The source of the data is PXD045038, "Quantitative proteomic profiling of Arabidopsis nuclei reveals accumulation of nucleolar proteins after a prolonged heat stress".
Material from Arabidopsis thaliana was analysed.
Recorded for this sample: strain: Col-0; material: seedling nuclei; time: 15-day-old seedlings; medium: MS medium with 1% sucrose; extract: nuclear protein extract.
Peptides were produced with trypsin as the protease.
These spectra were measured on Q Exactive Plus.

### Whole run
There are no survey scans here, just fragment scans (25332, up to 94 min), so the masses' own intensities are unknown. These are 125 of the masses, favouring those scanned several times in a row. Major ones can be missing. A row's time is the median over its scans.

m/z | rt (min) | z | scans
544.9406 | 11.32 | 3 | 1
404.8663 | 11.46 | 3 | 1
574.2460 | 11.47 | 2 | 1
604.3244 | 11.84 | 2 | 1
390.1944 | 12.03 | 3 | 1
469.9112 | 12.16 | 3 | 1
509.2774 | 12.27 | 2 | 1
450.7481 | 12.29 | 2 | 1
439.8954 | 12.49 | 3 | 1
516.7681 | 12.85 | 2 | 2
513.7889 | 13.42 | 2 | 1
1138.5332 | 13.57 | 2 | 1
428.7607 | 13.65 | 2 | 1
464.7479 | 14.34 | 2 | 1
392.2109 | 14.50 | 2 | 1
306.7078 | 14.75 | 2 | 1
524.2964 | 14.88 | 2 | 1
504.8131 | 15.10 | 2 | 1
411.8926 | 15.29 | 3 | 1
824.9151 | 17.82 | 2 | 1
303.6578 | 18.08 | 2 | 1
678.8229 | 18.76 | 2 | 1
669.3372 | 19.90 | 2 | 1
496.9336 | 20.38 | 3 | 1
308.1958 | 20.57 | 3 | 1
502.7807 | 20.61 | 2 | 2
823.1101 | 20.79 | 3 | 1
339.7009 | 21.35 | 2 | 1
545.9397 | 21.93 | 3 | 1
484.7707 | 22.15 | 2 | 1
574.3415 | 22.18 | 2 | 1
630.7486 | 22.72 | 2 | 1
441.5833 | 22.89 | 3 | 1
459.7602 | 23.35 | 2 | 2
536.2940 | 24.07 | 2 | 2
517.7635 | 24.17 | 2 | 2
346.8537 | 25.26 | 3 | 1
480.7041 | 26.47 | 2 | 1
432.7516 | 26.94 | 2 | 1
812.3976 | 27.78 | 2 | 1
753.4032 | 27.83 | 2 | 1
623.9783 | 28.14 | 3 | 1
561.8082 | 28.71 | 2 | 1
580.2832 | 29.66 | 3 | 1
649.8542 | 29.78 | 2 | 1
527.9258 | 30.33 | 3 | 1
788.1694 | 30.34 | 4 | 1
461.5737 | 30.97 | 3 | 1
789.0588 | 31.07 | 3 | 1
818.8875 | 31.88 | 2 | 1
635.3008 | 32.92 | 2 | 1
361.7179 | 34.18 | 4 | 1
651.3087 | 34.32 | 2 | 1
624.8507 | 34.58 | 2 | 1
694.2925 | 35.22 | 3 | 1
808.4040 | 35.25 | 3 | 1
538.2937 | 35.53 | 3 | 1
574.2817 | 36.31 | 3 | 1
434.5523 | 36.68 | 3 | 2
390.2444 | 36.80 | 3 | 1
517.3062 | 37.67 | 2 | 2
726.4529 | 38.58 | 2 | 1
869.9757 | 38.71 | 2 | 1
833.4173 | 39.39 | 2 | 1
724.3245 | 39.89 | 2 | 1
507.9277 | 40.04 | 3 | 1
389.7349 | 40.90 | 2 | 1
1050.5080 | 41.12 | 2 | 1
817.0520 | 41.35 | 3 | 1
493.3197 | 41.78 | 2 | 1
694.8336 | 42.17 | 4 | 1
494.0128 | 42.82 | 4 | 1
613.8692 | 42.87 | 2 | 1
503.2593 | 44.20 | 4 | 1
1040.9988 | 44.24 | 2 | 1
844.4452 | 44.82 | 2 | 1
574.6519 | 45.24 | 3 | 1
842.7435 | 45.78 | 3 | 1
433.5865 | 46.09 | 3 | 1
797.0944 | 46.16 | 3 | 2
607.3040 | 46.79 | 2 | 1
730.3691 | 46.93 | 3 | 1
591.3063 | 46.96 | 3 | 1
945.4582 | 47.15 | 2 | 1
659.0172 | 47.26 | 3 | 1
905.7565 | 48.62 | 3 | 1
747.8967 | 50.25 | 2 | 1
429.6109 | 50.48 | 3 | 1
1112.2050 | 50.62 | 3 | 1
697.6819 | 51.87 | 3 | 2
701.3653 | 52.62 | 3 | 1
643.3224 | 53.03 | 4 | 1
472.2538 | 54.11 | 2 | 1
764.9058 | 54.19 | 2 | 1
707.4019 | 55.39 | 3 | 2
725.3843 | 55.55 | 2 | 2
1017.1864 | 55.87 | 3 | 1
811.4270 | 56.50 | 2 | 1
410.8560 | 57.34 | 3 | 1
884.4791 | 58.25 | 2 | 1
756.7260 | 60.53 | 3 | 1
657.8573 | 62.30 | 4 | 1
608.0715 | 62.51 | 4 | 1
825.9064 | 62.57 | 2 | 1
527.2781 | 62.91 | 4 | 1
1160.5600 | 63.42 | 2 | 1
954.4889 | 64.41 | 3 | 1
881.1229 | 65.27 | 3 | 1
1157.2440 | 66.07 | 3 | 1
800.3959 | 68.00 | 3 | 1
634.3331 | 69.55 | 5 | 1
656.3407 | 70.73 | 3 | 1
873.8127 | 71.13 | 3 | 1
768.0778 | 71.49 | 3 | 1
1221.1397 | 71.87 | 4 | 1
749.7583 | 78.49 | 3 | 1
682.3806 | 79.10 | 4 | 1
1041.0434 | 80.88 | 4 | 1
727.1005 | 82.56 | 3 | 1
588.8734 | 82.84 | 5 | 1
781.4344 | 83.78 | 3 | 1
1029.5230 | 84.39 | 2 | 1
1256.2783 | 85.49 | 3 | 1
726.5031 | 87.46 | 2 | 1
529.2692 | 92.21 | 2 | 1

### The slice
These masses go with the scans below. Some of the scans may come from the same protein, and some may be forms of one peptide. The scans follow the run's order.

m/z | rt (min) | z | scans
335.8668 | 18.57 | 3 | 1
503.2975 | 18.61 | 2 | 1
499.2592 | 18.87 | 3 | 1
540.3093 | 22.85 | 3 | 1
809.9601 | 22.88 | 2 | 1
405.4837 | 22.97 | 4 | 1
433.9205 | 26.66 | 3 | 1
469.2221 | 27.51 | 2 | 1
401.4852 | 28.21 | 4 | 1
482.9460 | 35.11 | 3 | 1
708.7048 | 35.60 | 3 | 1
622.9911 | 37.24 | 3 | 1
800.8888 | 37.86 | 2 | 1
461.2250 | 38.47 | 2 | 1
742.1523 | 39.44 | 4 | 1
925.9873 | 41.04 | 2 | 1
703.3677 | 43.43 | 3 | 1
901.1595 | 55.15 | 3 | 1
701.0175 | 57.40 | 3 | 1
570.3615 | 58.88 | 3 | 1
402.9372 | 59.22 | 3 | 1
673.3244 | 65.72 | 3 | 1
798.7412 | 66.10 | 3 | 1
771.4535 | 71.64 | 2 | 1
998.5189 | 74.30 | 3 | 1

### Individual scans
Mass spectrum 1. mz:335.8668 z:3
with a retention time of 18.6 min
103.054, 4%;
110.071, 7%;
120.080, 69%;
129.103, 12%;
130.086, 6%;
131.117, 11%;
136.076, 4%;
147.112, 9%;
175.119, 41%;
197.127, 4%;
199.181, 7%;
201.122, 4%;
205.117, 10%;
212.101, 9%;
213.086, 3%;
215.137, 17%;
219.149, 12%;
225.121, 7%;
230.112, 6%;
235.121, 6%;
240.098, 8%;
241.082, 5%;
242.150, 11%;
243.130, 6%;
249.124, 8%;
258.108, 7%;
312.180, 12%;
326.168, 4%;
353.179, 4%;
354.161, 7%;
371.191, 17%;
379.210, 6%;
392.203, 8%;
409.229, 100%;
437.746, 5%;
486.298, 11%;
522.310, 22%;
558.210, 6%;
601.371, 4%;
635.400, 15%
What each peak is: imm. H at 110.071; y_1 at 175.119; y_3(2+) at 205.117; b_2-NH3 at 225.121; int QE-CO at 230.112; int QE-H2O at 240.098; b_2 at 242.150; int QE at 258.108; y_2 at 312.180; b_3-H2O at 353.179; b_3-NH3 at 354.161; b_3 at 371.191; y_3-NH3 at 392.203; y_3 at 409.229; y_7-H2O(2+) at 437.746; y_4 at 522.310; y_5 at 635.400
Best match: IQEILPHR
Conf.: 99%
Source protein: 3-hydroxyacyl-[acyl-carrier-protein] dehydratase (At5g10160, Q9LX13)

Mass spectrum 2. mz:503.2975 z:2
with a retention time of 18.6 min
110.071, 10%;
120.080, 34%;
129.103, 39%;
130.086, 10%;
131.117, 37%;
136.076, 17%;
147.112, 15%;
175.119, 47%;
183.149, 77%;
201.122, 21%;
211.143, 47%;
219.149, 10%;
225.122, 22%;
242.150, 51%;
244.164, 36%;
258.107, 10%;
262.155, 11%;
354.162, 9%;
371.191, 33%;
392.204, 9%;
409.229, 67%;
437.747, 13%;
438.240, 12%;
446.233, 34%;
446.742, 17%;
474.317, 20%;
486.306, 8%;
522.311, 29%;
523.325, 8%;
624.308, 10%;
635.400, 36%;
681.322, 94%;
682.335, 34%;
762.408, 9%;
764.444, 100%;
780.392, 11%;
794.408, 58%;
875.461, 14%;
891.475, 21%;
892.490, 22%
The same neutral mass as scan 1, at another charge and at about the same time. Shared peaks include that scan's b_2, b_3, y_1, y_3, y_4 and y_5.
What each peak is: imm. H at 110.071; y_1 at 175.119; int LP-CO at 183.149; int LP at 211.143; b_2-NH3 at 225.122; b_2 at 242.150; int QE at 258.107; b_3-NH3 at 354.162; b_3 at 371.191; y_3-NH3 at 392.204; y_3 at 409.229; y_7-H2O(2+) at 437.747; y_7-NH3(2+) at 438.240; y_4 at 522.311; y_5 at 635.400; y_6 at 764.444; y_7-NH3 at 875.461; y_7 at 892.490
Best match: IQEILPHR
Conf.: 99%
Source protein: 3-hydroxyacyl-[acyl-carrier-protein] dehydratase (At5g10160, Q9LX13)

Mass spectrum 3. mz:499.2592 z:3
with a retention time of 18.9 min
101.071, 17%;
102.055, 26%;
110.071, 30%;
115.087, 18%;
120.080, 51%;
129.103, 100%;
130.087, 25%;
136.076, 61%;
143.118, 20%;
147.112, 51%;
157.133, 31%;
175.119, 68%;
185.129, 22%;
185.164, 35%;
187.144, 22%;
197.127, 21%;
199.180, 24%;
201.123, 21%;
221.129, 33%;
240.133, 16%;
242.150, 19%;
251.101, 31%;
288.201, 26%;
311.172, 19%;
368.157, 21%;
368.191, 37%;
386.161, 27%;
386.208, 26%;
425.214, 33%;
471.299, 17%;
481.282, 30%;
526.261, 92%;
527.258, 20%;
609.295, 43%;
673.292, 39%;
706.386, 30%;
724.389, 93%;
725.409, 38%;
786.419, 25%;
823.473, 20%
What each peak is: imm. E at 102.055; imm. Y at 136.076; y_1 at 175.119; a_2 at 199.180; y_3 at 425.214; b_4-NH3 at 481.282; y_4 at 526.261; y_5-CH4SO at 609.295; y_5 at 673.292; b_6-H2O at 706.386; b_6 at 724.389; b_7 at 823.473
Best match: LLRDPEVM(ox)TSYR
Conf.: 90%
Source protein: Glycerophosphocholine acyltransferase 1 (GPC1, Q9FJB4)

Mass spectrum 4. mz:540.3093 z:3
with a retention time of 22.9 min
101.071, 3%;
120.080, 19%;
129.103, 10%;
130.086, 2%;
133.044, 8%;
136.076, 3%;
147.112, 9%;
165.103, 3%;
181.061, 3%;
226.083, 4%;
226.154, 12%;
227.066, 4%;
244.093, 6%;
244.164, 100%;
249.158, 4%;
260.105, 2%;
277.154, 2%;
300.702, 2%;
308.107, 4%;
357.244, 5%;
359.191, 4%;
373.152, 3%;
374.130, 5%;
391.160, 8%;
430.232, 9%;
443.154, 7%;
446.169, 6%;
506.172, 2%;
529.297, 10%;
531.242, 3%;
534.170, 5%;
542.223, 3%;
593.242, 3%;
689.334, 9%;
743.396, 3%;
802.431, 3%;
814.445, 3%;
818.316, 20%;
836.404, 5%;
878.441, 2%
What each peak is: imm. F at 120.080; y_8-CH4SO at 814.445; y_8 at 878.441
Best match: FRKPVIAGDTLVM(ox)R
Conf.: 60%
Runners-up: none of these (confidence 40%)
Source protein: 3-hydroxyacyl-[acyl-carrier-protein] dehydratase (At5g10160, Q9LX13), if the peptide is right

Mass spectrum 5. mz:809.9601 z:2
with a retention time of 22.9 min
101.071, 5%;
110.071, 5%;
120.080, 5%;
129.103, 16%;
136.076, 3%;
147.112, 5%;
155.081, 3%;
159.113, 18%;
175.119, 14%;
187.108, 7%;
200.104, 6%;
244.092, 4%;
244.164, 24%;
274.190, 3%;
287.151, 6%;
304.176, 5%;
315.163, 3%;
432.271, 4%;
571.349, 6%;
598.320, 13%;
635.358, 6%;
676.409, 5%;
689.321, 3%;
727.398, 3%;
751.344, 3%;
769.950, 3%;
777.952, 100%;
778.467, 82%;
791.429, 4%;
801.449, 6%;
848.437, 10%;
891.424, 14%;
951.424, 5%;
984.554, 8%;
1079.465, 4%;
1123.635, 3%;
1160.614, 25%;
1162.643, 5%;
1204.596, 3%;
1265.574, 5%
What each peak is: imm. F at 120.080; y_1 at 175.119; b_2-NH3 at 287.151; b_2 at 304.176; b_3 at 432.271; y_5 at 635.358; precursor-NH3(2+) at 801.449; b_9 at 984.554
Best match: FRKPVIAGDTLVM(ox)R
Conf.: 90%
Source protein: 3-hydroxyacyl-[acyl-carrier-protein] dehydratase (At5g10160, Q9LX13)

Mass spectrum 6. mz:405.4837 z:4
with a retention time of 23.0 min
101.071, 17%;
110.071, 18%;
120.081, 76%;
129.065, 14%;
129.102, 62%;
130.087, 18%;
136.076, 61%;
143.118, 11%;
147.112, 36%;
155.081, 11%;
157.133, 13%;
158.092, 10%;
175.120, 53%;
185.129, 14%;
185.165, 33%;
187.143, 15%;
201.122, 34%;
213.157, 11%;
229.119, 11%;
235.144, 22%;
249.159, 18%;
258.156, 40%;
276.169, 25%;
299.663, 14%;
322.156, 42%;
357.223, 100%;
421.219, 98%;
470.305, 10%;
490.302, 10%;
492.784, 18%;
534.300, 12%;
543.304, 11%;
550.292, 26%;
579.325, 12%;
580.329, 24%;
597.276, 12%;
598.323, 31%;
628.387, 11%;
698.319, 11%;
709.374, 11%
What each peak is: imm. F at 120.081; y_1-NH3 at 158.092; y_1 at 175.120; y_2-CH4SO at 258.156; y_2 at 322.156; y_3-CH4SO at 357.223; y_3 at 421.219; y_4-CH4SO at 470.305; b_9(2+) at 492.784; y_4 at 534.300; b_10(2+) at 543.304; b_5 at 628.387
Best match: FRKPVIAGDTLVM(ox)R
Conf.: 90%
Source protein: 3-hydroxyacyl-[acyl-carrier-protein] dehydratase (At5g10160, Q9LX13)

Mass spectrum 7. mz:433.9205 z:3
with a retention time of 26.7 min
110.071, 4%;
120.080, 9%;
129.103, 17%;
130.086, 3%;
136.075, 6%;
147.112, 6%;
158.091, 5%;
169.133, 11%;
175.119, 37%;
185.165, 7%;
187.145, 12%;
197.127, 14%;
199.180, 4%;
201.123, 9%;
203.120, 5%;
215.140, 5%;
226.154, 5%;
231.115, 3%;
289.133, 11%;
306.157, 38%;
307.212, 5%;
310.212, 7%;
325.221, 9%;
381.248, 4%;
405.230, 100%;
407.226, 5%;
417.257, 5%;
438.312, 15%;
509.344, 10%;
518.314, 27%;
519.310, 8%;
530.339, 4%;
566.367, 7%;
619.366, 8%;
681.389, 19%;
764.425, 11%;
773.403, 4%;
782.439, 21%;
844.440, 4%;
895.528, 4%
What each peak is: y_1-NH3 at 158.091; int PV-CO at 169.133; y_1 at 175.119; int TL-CO at 187.145; int PV at 197.127; y_3(2+) at 203.120; int TL at 215.140; b_2 at 226.154; int VM at 231.115; y_2-NH3 at 289.133; y_2 at 306.157; b_3-H2O at 307.212; int PVI at 310.212; b_3 at 325.221; int PVIA at 381.248; y_3 at 405.230; b_4 at 438.312; b_5 at 509.344; y_4 at 518.314; b_6 at 566.367; y_5 at 619.366; b_7 at 681.389; b_8-H2O at 764.425; y_7-H2O at 773.403; b_8 at 782.439; y_8-H2O at 844.440; b_9 at 895.528
Best match: KPVIAGDTLVMR
Conf.: 99%
Source protein: 3-hydroxyacyl-[acyl-carrier-protein] dehydratase (At5g10160, Q9LX13)

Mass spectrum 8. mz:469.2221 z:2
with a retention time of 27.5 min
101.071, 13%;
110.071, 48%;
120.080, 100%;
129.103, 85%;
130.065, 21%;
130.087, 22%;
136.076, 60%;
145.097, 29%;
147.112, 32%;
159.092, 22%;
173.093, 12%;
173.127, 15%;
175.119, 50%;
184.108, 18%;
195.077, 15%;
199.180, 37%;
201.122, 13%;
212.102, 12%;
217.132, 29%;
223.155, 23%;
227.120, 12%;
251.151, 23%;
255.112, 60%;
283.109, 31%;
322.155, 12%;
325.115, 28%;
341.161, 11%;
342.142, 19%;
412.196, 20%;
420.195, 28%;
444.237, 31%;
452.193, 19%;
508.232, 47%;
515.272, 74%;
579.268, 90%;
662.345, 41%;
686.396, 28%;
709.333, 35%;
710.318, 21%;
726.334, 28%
What each peak is: imm. F at 120.080; imm. W at 159.092; y_1 at 175.119; a_2 at 184.108; b_2-NH3 at 195.077; b_2 at 212.102; y_2 at 322.155; b_3-H2O at 341.161; b_3-NH3 at 342.142; y_6(2+) at 412.196; y_3-CH4SO at 444.237; y_3 at 508.232; y_4-CH4SO at 515.272; y_4 at 579.268; y_5 at 726.334
Best match: NPFAWM(ox)R
Conf.: 99%
Source protein: Hyperosmolality-gated Ca2+ permeable channel 3.1 (OSCA3.1, Q9C8G5)

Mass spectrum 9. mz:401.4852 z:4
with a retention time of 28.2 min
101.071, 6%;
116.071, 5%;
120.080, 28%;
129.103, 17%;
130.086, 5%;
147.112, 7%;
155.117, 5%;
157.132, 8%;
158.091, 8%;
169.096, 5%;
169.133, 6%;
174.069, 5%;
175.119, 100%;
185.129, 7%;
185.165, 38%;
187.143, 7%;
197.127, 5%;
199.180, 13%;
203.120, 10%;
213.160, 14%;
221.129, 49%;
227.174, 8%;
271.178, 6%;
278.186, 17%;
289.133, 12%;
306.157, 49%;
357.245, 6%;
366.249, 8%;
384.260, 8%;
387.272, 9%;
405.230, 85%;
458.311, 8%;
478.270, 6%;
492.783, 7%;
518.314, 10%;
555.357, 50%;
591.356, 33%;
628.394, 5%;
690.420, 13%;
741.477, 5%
Compared with scan 6, the neutral mass is about 15.99 Da lighter. Recurring here: that scan's b_5, b_9(2+) and y_1. Shifted by that mass: that scan's y_2 to 306.157, y_3 to 405.230, y_4 to 518.314.
What each peak is: imm. F at 120.080; int IA-CO at 157.132; y_1-NH3 at 158.091; int PV-CO at 169.133; y_1 at 175.119; int IA at 185.129; int VI-CO at 185.165; int PV at 197.127; y_3(2+) at 203.120; int VI at 213.160; y_2-NH3 at 289.133; y_2 at 306.157; y_3 at 405.230; b_9(2+) at 492.783; y_4 at 518.314; b_5 at 628.394; b_6 at 741.477
Best match: FRKPVIAGDTLVMR
Conf.: 99%
Source protein: 3-hydroxyacyl-[acyl-carrier-protein] dehydratase (At5g10160, Q9LX13)

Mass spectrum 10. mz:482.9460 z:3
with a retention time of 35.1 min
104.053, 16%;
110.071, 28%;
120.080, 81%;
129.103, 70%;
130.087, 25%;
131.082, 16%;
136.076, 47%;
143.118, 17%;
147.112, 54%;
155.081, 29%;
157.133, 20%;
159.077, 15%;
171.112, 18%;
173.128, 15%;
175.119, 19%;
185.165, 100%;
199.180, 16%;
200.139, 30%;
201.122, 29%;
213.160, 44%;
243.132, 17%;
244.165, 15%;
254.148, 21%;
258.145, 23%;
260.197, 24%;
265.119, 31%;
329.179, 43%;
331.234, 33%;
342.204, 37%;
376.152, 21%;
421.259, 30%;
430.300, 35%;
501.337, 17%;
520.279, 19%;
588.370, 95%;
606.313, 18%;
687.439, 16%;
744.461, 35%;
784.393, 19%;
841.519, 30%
What each peak is: y_1-H2O at 129.103; y_1-NH3 at 130.087; int SA-CO at 131.082; imm. Y at 136.076; int AV-CO at 143.118; y_1 at 147.112; int PG at 155.081; int SA at 159.077; int AV at 171.112; a_2 at 185.165; b_2 at 213.160; int IE at 243.132; int PGV at 254.148; int VSA at 258.145; y_2 at 260.197; int YT at 265.119; int SAVA at 329.179; y_3 at 331.234; b_3 at 342.204; y_9(2+) at 421.259; y_4 at 430.300; y_5 at 501.337; y_6 at 588.370; b_5 at 606.313; y_7 at 687.439; y_8 at 744.461; y_9 at 841.519
Best match: VIEYTPGVSAVAIK
Conf.: 99%
Source protein: a variant or close relative of 3-hydroxyacyl-[acyl-carrier-protein] dehydratase (At5g10160, Q9LX13)

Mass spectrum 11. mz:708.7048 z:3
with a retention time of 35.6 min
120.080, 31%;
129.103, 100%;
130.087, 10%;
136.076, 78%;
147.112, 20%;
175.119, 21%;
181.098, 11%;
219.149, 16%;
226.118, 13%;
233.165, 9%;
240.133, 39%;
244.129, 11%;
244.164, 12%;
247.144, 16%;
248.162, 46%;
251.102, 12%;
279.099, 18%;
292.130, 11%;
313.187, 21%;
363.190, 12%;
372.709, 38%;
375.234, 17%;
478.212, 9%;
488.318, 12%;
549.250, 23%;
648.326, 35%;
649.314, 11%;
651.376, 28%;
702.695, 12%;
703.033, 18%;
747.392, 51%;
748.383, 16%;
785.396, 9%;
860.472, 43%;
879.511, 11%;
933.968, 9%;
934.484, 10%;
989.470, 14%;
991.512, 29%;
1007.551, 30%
What each peak is: imm. F at 120.080; y_1-H2O at 129.103; y_1-NH3 at 130.087; y_1 at 147.112; b_2-H2O at 240.133; int DK at 244.129; y_2 at 248.162; y_3 at 363.190; y_4 at 478.212; y_5 at 549.250; y_6 at 648.326; precursor-H2O(3+) at 702.695; precursor-NH3(3+) at 703.033; y_7 at 747.392; b_7-H2O at 785.396; y_8 at 860.472; y_17(2+) at 933.968; b_9 at 989.470; y_9 at 1007.551
Best match: EKM(ox)VEAVADKFIVVADDTK
Conf.: 99%
Source protein: Probable ribose-5-phosphate isomerase 3, chloroplastic (RPI3, Q9S726)

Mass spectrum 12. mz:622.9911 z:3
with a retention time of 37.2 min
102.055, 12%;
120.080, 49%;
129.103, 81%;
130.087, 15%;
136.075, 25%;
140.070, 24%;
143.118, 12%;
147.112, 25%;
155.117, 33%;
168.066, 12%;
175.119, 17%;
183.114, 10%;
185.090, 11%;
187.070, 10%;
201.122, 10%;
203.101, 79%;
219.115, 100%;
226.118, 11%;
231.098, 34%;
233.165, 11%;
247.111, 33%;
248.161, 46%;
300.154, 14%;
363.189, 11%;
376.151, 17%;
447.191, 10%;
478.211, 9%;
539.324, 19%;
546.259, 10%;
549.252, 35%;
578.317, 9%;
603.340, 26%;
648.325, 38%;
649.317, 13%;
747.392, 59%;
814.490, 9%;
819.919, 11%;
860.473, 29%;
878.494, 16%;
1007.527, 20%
Against scan 11, the neutral mass is about 257.14 Da lighter. The peaks in common include that scan's y_1, y_2, y_3, y_4, y_5, y_6, y_7 and y_8.
What each peak is: imm. E at 102.055; imm. F at 120.080; y_1-H2O at 129.103; y_1-NH3 at 130.087; y_1 at 147.112; b_2-CH4SO at 183.114; int AD at 187.070; a_2 at 219.115; y_4-NH3(2+) at 231.098; b_2 at 247.111; y_2 at 248.161; int VEA at 300.154; y_3 at 363.189; b_3 at 376.151; b_4 at 447.191; y_4 at 478.211; b_5 at 546.259; y_5 at 549.252; y_6 at 648.325; y_7 at 747.392; y_8 at 860.473; y_9 at 1007.527
Best match: M(ox)VEAVADKFIVVADDTK
Conf.: 99%
Source protein: Probable ribose-5-phosphate isomerase 3, chloroplastic (RPI3, Q9S726)

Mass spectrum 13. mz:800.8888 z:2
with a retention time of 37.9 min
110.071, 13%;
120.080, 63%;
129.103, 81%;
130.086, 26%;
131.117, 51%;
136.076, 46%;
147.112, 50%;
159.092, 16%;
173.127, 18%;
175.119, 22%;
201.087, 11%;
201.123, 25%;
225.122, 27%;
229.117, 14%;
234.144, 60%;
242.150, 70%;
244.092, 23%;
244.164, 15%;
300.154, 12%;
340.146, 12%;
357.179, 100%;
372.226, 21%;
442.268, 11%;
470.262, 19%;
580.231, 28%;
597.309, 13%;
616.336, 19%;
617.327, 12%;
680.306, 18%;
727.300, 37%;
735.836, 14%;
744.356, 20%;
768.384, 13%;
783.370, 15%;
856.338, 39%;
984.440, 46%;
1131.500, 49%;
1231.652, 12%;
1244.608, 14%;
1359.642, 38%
What each peak is: imm. F at 120.080; y_1-H2O at 129.103; y_1-NH3 at 130.086; y_1 at 147.112; int DL-CO at 201.123; b_2-NH3 at 225.122; int DL at 229.117; y_2 at 234.144; b_2 at 242.150; int QD at 244.092; b_3-NH3 at 340.146; b_3 at 357.179; a_4 at 442.268; b_4 at 470.262; y_5 at 580.231; b_5 at 617.327; y_11(2+) at 680.306; y_6 at 727.300; y_12-NH3(2+) at 735.836; y_12(2+) at 744.356; y_7 at 856.338; y_8 at 984.440; y_9 at 1131.500; y_10 at 1244.608; y_11 at 1359.642
Best match: LQDLFKEFGC(cam)ESK
Conf.: 99%
Source protein: Probable ribose-5-phosphate isomerase 3, chloroplastic (RPI3, Q9S726)

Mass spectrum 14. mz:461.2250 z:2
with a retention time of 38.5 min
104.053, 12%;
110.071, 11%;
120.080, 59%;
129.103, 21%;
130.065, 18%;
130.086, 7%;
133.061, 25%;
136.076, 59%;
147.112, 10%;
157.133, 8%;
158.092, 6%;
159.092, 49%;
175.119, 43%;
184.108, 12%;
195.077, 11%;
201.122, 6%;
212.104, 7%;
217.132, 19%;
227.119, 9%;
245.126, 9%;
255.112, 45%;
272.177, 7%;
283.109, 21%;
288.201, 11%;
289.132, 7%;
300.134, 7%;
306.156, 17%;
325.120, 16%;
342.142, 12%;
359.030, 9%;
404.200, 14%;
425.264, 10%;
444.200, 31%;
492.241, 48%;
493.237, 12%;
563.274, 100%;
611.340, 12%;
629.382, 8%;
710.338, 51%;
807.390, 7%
Against scan 8, the neutral mass is about 15.99 Da lighter. Recurring here: scan 8's b_2 and y_1. Moved by the same mass, divided by the ion's charge: that scan's y_2 to 306.156, y_3 to 492.241, y_4 to 563.274, y_5 to 710.338, y_6(2+) to 404.200.
What each peak is: imm. M at 104.053; imm. F at 120.080; y_1-NH3 at 158.092; imm. W at 159.092; y_1 at 175.119; a_2 at 184.108; b_2-NH3 at 195.077; b_2 at 212.104; int PF-CO at 217.132; int PF at 245.126; y_2-NH3 at 289.132; y_2 at 306.156; b_3-NH3 at 342.142; y_6(2+) at 404.200; y_3 at 492.241; y_4 at 563.274; y_5 at 710.338; y_6 at 807.390
Best match: NPFAWMR
Conf.: 99%
Source protein: Hyperosmolality-gated Ca2+ permeable channel 3.1 (OSCA3.1, Q9C8G5)

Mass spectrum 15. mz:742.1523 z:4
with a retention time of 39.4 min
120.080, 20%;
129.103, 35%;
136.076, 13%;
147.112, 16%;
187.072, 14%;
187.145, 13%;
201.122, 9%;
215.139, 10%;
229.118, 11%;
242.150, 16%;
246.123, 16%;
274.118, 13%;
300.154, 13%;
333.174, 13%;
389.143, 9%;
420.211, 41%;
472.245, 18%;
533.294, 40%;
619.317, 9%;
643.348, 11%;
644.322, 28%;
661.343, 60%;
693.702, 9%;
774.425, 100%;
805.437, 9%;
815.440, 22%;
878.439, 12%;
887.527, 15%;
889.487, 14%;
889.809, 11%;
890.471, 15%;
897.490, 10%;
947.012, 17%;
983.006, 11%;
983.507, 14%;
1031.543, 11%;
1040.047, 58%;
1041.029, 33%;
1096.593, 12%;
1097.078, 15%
What each peak is: none made
Best match: unknown

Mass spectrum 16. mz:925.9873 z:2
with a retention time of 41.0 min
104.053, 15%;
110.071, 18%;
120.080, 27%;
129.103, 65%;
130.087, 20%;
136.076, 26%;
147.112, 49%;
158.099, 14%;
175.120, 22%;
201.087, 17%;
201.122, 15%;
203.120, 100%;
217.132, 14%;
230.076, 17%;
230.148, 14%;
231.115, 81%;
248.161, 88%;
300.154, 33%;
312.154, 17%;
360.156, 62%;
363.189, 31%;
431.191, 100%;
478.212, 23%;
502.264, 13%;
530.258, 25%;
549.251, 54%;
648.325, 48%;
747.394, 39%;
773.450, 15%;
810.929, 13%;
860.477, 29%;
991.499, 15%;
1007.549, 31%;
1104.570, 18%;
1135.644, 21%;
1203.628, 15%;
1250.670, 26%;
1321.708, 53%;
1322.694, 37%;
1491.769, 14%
Compared with scan 12, the neutral mass is about 15.99 Da lighter. Shared peaks include that scan's y_2, y_3, y_4, y_5, y_6, y_7, y_8 and y_9. Moved by the same mass: scan 12's b_2 to 231.115, b_3 to 360.156, b_4 to 431.191, b_5 to 530.258.
What each peak is: imm. M at 104.053; imm. F at 120.080; y_1-H2O at 129.103; y_1-NH3 at 130.087; y_1 at 147.112; int EA at 201.087; a_2 at 203.120; y_2-H2O at 230.148; b_2 at 231.115; y_2 at 248.161; int VEA at 300.154; b_3 at 360.156; y_3 at 363.189; b_4 at 431.191; y_4 at 478.212; b_5 at 530.258; y_5 at 549.251; y_6 at 648.325; y_7 at 747.394; y_15(2+) at 810.929; y_8 at 860.477; b_9 at 991.499; y_9 at 1007.549; b_10 at 1104.570; y_10 at 1135.644; b_11 at 1203.628; y_11 at 1250.670; y_12 at 1321.708
Best match: MVEAVADKFIVVADDTK
Conf.: 99%
Source protein: Probable ribose-5-phosphate isomerase 3, chloroplastic (RPI3, Q9S726)

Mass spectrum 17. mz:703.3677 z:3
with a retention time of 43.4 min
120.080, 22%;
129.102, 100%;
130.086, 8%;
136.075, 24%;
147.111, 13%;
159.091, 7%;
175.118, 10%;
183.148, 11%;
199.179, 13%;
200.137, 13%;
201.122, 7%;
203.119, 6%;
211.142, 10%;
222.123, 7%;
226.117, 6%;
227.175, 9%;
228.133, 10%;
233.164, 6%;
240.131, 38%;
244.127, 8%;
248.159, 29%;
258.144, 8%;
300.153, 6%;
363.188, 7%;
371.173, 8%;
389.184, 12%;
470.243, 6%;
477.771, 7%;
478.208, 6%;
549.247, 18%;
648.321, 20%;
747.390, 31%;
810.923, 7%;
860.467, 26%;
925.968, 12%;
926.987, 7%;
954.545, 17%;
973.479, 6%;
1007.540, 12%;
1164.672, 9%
Against scan 11, the neutral mass is about 16.01 Da lighter. Recurring here: scan 11's y_2, y_3, y_4, y_5, y_6, y_7, y_8 and y_9. Moved by the same mass, divided by the ion's charge: that scan's b_9 to 973.479, y_17(2+) to 925.968.
What each peak is: imm. F at 120.080; y_1-H2O at 129.102; y_1-NH3 at 130.086; y_1 at 147.111; b_2-H2O at 240.131; int DK at 244.127; y_2 at 248.159; b_2 at 258.144; int VEA at 300.153; y_3 at 363.188; b_3-H2O at 371.173; b_3 at 389.184; b_4-H2O at 470.243; y_4 at 478.208; y_5 at 549.247; y_6 at 648.321; y_7 at 747.390; y_15(2+) at 810.923; y_8 at 860.467; y_17(2+) at 925.968; b_9 at 973.479; y_9 at 1007.540
Best match: EKMVEAVADKFIVVADDTK
Conf.: 99%
Source protein: Probable ribose-5-phosphate isomerase 3, chloroplastic (RPI3, Q9S726)

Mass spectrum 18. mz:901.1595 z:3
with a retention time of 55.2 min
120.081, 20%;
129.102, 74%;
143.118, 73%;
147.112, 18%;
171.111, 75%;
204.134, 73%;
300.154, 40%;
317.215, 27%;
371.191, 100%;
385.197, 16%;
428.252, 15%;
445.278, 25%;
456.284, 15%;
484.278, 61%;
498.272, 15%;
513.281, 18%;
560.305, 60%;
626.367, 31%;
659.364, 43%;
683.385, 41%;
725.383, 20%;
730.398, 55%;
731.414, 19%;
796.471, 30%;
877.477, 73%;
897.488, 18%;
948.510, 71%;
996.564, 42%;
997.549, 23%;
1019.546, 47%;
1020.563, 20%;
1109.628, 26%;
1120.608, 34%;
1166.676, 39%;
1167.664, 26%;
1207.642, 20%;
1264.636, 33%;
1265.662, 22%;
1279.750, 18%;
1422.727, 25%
What each peak is: imm. F at 120.081; y_1-H2O at 129.102; a_2 at 143.118; y_1 at 147.112; b_2 at 171.111; y_2 at 204.134; b_3 at 300.154; y_3 at 317.215; b_4 at 371.191; y_4-NH3 at 428.252; y_4 at 445.278; a_5 at 456.284; b_5 at 484.278; int PGMVL at 498.272; y_5 at 560.305; y_6 at 659.364; y_7 at 730.398; y_8 at 877.477; b_9 at 897.488; y_9 at 948.510; b_10 at 996.564; y_10 at 1019.546; b_11 at 1109.628; y_11 at 1120.608; b_12 at 1166.676; y_12 at 1207.642; y_13 at 1264.636; b_13 at 1279.750; y_15 at 1422.727
Best match: AVEAIKPGMVLGLGTGSTAAFAVDQIGK
Conf.: 99%
Source protein: Probable ribose-5-phosphate isomerase 3, chloroplastic (RPI3, Q9S726)

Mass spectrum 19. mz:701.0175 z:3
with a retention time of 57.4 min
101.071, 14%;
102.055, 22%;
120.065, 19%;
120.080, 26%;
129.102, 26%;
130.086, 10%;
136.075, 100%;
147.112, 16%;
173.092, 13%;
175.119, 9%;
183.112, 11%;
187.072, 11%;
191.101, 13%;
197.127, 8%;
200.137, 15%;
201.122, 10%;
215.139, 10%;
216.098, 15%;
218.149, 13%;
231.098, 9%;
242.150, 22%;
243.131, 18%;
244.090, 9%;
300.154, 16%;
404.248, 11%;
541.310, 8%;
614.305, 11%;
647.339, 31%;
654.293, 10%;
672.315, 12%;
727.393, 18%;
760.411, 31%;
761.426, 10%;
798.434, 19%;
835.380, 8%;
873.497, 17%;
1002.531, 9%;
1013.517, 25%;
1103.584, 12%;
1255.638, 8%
What each peak is: a_1 at 101.071; imm. E at 102.055; y_1-H2O at 129.102; y_1-NH3 at 130.086; imm. Y at 136.075; y_1 at 147.112; a_2 at 200.137; y_2-NH3 at 201.122; int IE-CO at 215.139; int NE-CO at 216.098; y_2 at 218.149; int TE at 231.098; int IE at 243.131; int NE at 244.090; y_4 at 404.248; y_6 at 647.339; b_6-H2O at 654.293; b_6 at 672.315; y_7 at 760.411; b_7 at 835.380; y_8 at 873.497; y_9 at 1002.531; y_10 at 1103.584
Best match: QVDSIEYYTELINESVAK
Conf.: 99%
Source protein: Hyperosmolality-gated Ca2+ permeable channel 3.1 (OSCA3.1, Q9C8G5)
Likely interfering peptide: KQLEDIASQLELGEIQLAT/3 at m/z 700.38, with y_1 at 120.065; y_2 at 191.101; b_6 at 727.393; b_7 at 798.434; b_9 at 1013.517; b_11 at 1255.638

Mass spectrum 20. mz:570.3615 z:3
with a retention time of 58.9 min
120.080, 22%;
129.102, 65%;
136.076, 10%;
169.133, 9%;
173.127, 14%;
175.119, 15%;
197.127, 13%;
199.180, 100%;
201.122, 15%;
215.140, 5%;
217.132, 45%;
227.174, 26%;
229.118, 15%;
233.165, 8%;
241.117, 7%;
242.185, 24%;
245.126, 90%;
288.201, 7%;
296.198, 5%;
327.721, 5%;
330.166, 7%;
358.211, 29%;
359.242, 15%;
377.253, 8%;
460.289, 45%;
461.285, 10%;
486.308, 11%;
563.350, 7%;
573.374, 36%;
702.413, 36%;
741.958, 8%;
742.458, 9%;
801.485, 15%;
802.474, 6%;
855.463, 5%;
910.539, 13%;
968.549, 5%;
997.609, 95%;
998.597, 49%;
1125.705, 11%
What each peak is: imm. F at 120.080; int PV-CO at 169.133; y_1 at 175.119; int PV at 197.127; a_2 at 199.180; int VE-CO at 201.122; int IT at 215.140; b_2 at 227.174; int VE at 229.118; int IK at 242.185; y_2 at 288.201; int PVV at 296.198; int IPF at 358.211; y_3 at 359.242; y_4 at 460.289; int PFIK at 486.308; y_10(2+) at 563.350; y_5 at 573.374; y_6 at 702.413; y_13(2+) at 741.958; y_13(2+) M+1 at 742.458; y_7 at 801.485; y_9 at 997.609; y_10 at 1125.705
Best match: IIPFIKPVVEITAIR
Conf.: 99%
Source protein: Hyperosmolality-gated Ca2+ permeable channel 3.1 (OSCA3.1, Q9C8G5)

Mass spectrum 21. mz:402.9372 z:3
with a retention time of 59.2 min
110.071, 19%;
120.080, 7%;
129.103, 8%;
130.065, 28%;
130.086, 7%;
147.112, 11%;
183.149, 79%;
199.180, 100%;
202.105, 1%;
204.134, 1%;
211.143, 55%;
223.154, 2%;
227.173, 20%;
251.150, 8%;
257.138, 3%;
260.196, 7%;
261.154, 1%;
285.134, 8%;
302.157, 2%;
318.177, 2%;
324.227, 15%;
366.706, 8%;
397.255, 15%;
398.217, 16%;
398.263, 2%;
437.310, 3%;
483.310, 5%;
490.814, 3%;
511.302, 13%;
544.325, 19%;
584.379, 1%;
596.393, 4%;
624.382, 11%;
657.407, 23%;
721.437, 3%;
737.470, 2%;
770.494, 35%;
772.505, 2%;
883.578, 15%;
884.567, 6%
What each peak is: imm. H at 110.071; imm. F at 120.080; y_1-H2O at 129.103; y_1-NH3 at 130.086; y_1 at 147.112; int IP-CO at 183.149; a_2 at 199.180; int IP at 211.143; int HL-CO at 223.154; b_2 at 227.173; int HL at 251.150; int FH-CO at 257.138; y_2 at 260.196; int FH at 285.134; b_3 at 324.227; y_3 at 397.255; int IFH at 398.217; b_4 at 437.310; y_8(2+) at 490.814; int IIFH at 511.302; y_4 at 544.325; int PLIIF at 584.379; y_5 at 657.407; int PLIIFH at 721.437; y_6 at 770.494; y_7 at 883.578
Best match: IIPLIIFHLK
Conf.: 99%
Source protein: Hyperosmolality-gated Ca2+ permeable channel 3.1 (OSCA3.1, Q9C8G5)

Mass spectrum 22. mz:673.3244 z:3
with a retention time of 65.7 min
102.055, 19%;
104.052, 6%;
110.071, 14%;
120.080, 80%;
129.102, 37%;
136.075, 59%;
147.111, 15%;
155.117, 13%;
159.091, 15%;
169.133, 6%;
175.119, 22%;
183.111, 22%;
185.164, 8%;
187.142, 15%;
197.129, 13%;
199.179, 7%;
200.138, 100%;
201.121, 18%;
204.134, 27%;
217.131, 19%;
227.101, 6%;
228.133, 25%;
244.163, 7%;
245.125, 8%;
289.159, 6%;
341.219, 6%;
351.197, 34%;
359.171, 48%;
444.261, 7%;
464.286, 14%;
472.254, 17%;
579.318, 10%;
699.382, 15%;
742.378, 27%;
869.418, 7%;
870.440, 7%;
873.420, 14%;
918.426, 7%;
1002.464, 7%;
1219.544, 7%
What each peak is: imm. E at 102.055; imm. M at 104.052; imm. F at 120.080; y_1-H2O at 129.102; imm. Y at 136.075; y_1 at 147.111; a_2 at 200.138; y_2 at 204.134; b_2 at 228.133; y_3 at 351.197; int PFN at 359.171; a_4 at 444.261; y_4 at 464.286; b_4 at 472.254; y_5 at 579.318; b_6 at 699.382; y_6 at 742.378; b_8-NH3 at 870.440; y_7 at 873.420; y_8 at 1002.464
Best match: NLPFNITSEEMYDIFGK
Conf.: 99%
Source protein: Splicing factor 3B subunit 6-like protein (At5g12190, Q9FMP4)

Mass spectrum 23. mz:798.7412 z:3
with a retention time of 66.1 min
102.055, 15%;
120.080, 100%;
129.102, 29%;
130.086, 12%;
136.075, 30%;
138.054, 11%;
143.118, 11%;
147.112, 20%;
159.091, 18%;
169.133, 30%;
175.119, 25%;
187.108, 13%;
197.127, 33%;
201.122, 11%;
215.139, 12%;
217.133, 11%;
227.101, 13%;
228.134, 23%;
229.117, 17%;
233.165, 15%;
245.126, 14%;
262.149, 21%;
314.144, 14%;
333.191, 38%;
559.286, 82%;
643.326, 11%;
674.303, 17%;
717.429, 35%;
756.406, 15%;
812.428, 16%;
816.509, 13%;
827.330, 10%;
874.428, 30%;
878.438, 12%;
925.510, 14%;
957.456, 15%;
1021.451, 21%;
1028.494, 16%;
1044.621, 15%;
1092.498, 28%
What each peak is: imm. E at 102.055; imm. F at 120.080; y_1-H2O at 129.102; y_1-NH3 at 130.086; y_1 at 147.112; imm. W at 159.091; a_2 at 169.133; b_2 at 197.127; int SI at 201.122; int PF-CO at 217.133; int PE at 227.101; int LN at 228.134; int LD at 229.117; int PF at 245.126; y_2 at 333.191; y_4 at 559.286; y_5 at 674.303; b_7-NH3 at 812.428; y_7 at 874.428; y_8-CH4SO at 957.456; y_8 at 1021.451; y_9-CH4SO at 1028.494; y_9 at 1092.498
Best match: VPFLDKEFLNVAM(ox)SIDPEWK
Conf.: 65%
Runners-up: VPFLDKEFINVAM(ox)SIDPEWK (confidence 25%)
Source protein: Asparagine synthetase [glutamine-hydrolyzing] 2 (ASN2, Q9LV77) (or a close relative)

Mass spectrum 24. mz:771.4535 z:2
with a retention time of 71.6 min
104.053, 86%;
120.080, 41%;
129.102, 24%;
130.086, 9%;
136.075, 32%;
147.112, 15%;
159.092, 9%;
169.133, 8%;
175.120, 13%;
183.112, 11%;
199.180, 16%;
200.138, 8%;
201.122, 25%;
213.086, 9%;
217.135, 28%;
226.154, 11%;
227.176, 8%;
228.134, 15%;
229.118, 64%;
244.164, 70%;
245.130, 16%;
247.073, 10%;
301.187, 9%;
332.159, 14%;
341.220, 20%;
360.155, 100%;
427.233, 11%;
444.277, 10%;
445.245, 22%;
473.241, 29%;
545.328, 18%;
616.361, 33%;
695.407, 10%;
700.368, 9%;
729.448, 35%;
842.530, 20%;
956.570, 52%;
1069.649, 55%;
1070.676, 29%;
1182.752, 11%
What each peak is: imm. M at 104.053; y_1-H2O at 129.102; y_1-NH3 at 130.086; y_1 at 147.112; int II-CO at 199.180; int IN-CO at 200.138; a_2 at 201.122; int MI-CO at 217.135; y_2-H2O at 226.154; int II at 227.176; int IN at 228.134; b_2 at 229.118; y_2 at 244.164; int MI at 245.130; int DM at 247.073; a_3 at 332.159; b_3 at 360.155; y_4 at 444.277; a_4 at 445.245; b_4 at 473.241; y_5 at 545.328; y_6 at 616.361; b_6 at 700.368; y_7 at 729.448; y_8 at 842.530; y_9 at 956.570; y_10 at 1069.649; y_11 at 1182.752
Best match: LDMIINLLATSLPK
Conf.: 99%
Source protein: Hyperosmolality-gated Ca2+ permeable channel 3.1 (OSCA3.1, Q9C8G5)

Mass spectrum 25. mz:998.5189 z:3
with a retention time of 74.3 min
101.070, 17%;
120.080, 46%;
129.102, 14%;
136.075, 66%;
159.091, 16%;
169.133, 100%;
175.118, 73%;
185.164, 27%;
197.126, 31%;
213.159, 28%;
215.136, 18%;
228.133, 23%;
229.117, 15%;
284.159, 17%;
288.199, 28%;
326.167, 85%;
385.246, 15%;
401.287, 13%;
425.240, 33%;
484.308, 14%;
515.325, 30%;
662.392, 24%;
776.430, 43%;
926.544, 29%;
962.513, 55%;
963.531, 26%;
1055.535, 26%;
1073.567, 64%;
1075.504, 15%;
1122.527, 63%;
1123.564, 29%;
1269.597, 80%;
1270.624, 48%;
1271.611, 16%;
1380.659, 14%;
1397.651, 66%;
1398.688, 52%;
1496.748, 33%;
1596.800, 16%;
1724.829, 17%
What each peak is: imm. Q at 101.070; imm. F at 120.080; imm. W at 159.091; int PV-CO at 169.133; y_1 at 175.118; a_2 at 185.164; int PV at 197.126; b_2 at 213.159; int VQ at 228.133; int VE at 229.117; y_2 at 288.199; int PVE at 326.167; y_3 at 401.287; b_5 at 484.308; y_4 at 515.325; y_5 at 662.392; y_6 at 776.430; b_11 at 926.544; y_7 at 962.513; b_12-H2O at 1055.535; b_12 at 1073.567; y_8 at 1122.527; y_9 at 1269.597; y_10-NH3 at 1380.659; y_10 at 1397.651; y_11 at 1496.748; y_13 at 1724.829
Best match: LVTGLGGSGLAM(ox)PVEVVQFC(cam)WNFNLIR
Conf.: 99%
Source protein: Probable ribose-5-phosphate isomerase 3, chloroplastic (RPI3, Q9S726)

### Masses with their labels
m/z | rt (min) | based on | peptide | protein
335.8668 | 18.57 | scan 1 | IQEILPHR | 3-hydroxyacyl-[acyl-carrier-protein] dehydratase (Q9LX13)
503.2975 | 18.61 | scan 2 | IQEILPHR | 3-hydroxyacyl-[acyl-carrier-protein] dehydratase (Q9LX13)
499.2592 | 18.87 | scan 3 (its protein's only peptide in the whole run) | LLRDPEVM(ox)TSYR | GPC1 (rests on one peptide)
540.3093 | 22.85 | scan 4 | FRKPVIAGDTLVM(ox)R (uncertain) | 3-hydroxyacyl-[acyl-carrier-protein] dehydratase (Q9LX13), if the peptide is right
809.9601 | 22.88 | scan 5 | FRKPVIAGDTLVM(ox)R | 3-hydroxyacyl-[acyl-carrier-protein] dehydratase (Q9LX13)
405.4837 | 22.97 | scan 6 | FRKPVIAGDTLVM(ox)R | 3-hydroxyacyl-[acyl-carrier-protein] dehydratase (Q9LX13)
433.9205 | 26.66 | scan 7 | KPVIAGDTLVMR | 3-hydroxyacyl-[acyl-carrier-protein] dehydratase (Q9LX13)
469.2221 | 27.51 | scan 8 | NPFAWM(ox)R | OSCA3.1
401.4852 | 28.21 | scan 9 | FRKPVIAGDTLVMR | 3-hydroxyacyl-[acyl-carrier-protein] dehydratase (Q9LX13)
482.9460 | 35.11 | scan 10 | VIEYTPGVSAVAIK | a variant or close relative of 3-hydroxyacyl-[acyl-carrier-protein] dehydratase (Q9LX13)
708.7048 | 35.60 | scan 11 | EKM(ox)VEAVADKFIVVADDTK | RPI3
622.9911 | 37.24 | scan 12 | M(ox)VEAVADKFIVVADDTK | RPI3
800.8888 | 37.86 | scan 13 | LQDLFKEFGC(cam)ESK | RPI3
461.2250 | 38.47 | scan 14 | NPFAWMR | OSCA3.1
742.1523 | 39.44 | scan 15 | not assigned | -
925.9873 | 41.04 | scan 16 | MVEAVADKFIVVADDTK | RPI3
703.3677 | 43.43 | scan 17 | EKMVEAVADKFIVVADDTK | RPI3
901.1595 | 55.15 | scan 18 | AVEAIKPGMVLGLGTGSTAAFAVDQIGK | RPI3
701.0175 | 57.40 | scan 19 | QVDSIEYYTELINESVAK | OSCA3.1
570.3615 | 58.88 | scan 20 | IIPFIKPVVEITAIR | OSCA3.1
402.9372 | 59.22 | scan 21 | IIPLIIFHLK | OSCA3.1
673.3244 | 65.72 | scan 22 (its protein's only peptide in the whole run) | NLPFNITSEEMYDIFGK | At5g12190 (rests on one peptide)
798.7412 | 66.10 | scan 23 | VPFLDKEFLNVAM(ox)SIDPEWK (I or L uncertain) | ASN2 (or a close relative)
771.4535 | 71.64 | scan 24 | LDMIINLLATSLPK | OSCA3.1
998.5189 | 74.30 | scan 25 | LVTGLGGSGLAM(ox)PVEVVQFC(cam)WNFNLIR | RPI3

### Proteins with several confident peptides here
- Scans 1, 2, 5, 6, 7, 9 and 10: 4 peptides of 3-hydroxyacyl-[acyl-carrier-protein] dehydratase (At5g10160, Q9LX13) or of its close relatives. Scan 4 may belong here too.
- Scans 8, 14, 19, 20, 21 and 24: 5 peptides of Hyperosmolality-gated Ca2+ permeable channel 3.1 (OSCA3.1, Q9C8G5). These scans cover residues 57-63, 277-294, 396-410, 487-500 and 524-533 of its 724 residues.
- Scans 11, 12, 13, 16, 17, 18 and 25: 5 peptides of Probable ribose-5-phosphate isomerase 3, chloroplastic (RPI3, Q9S726). These scans cover residues 56-83 and 149-207 of its 276 residues.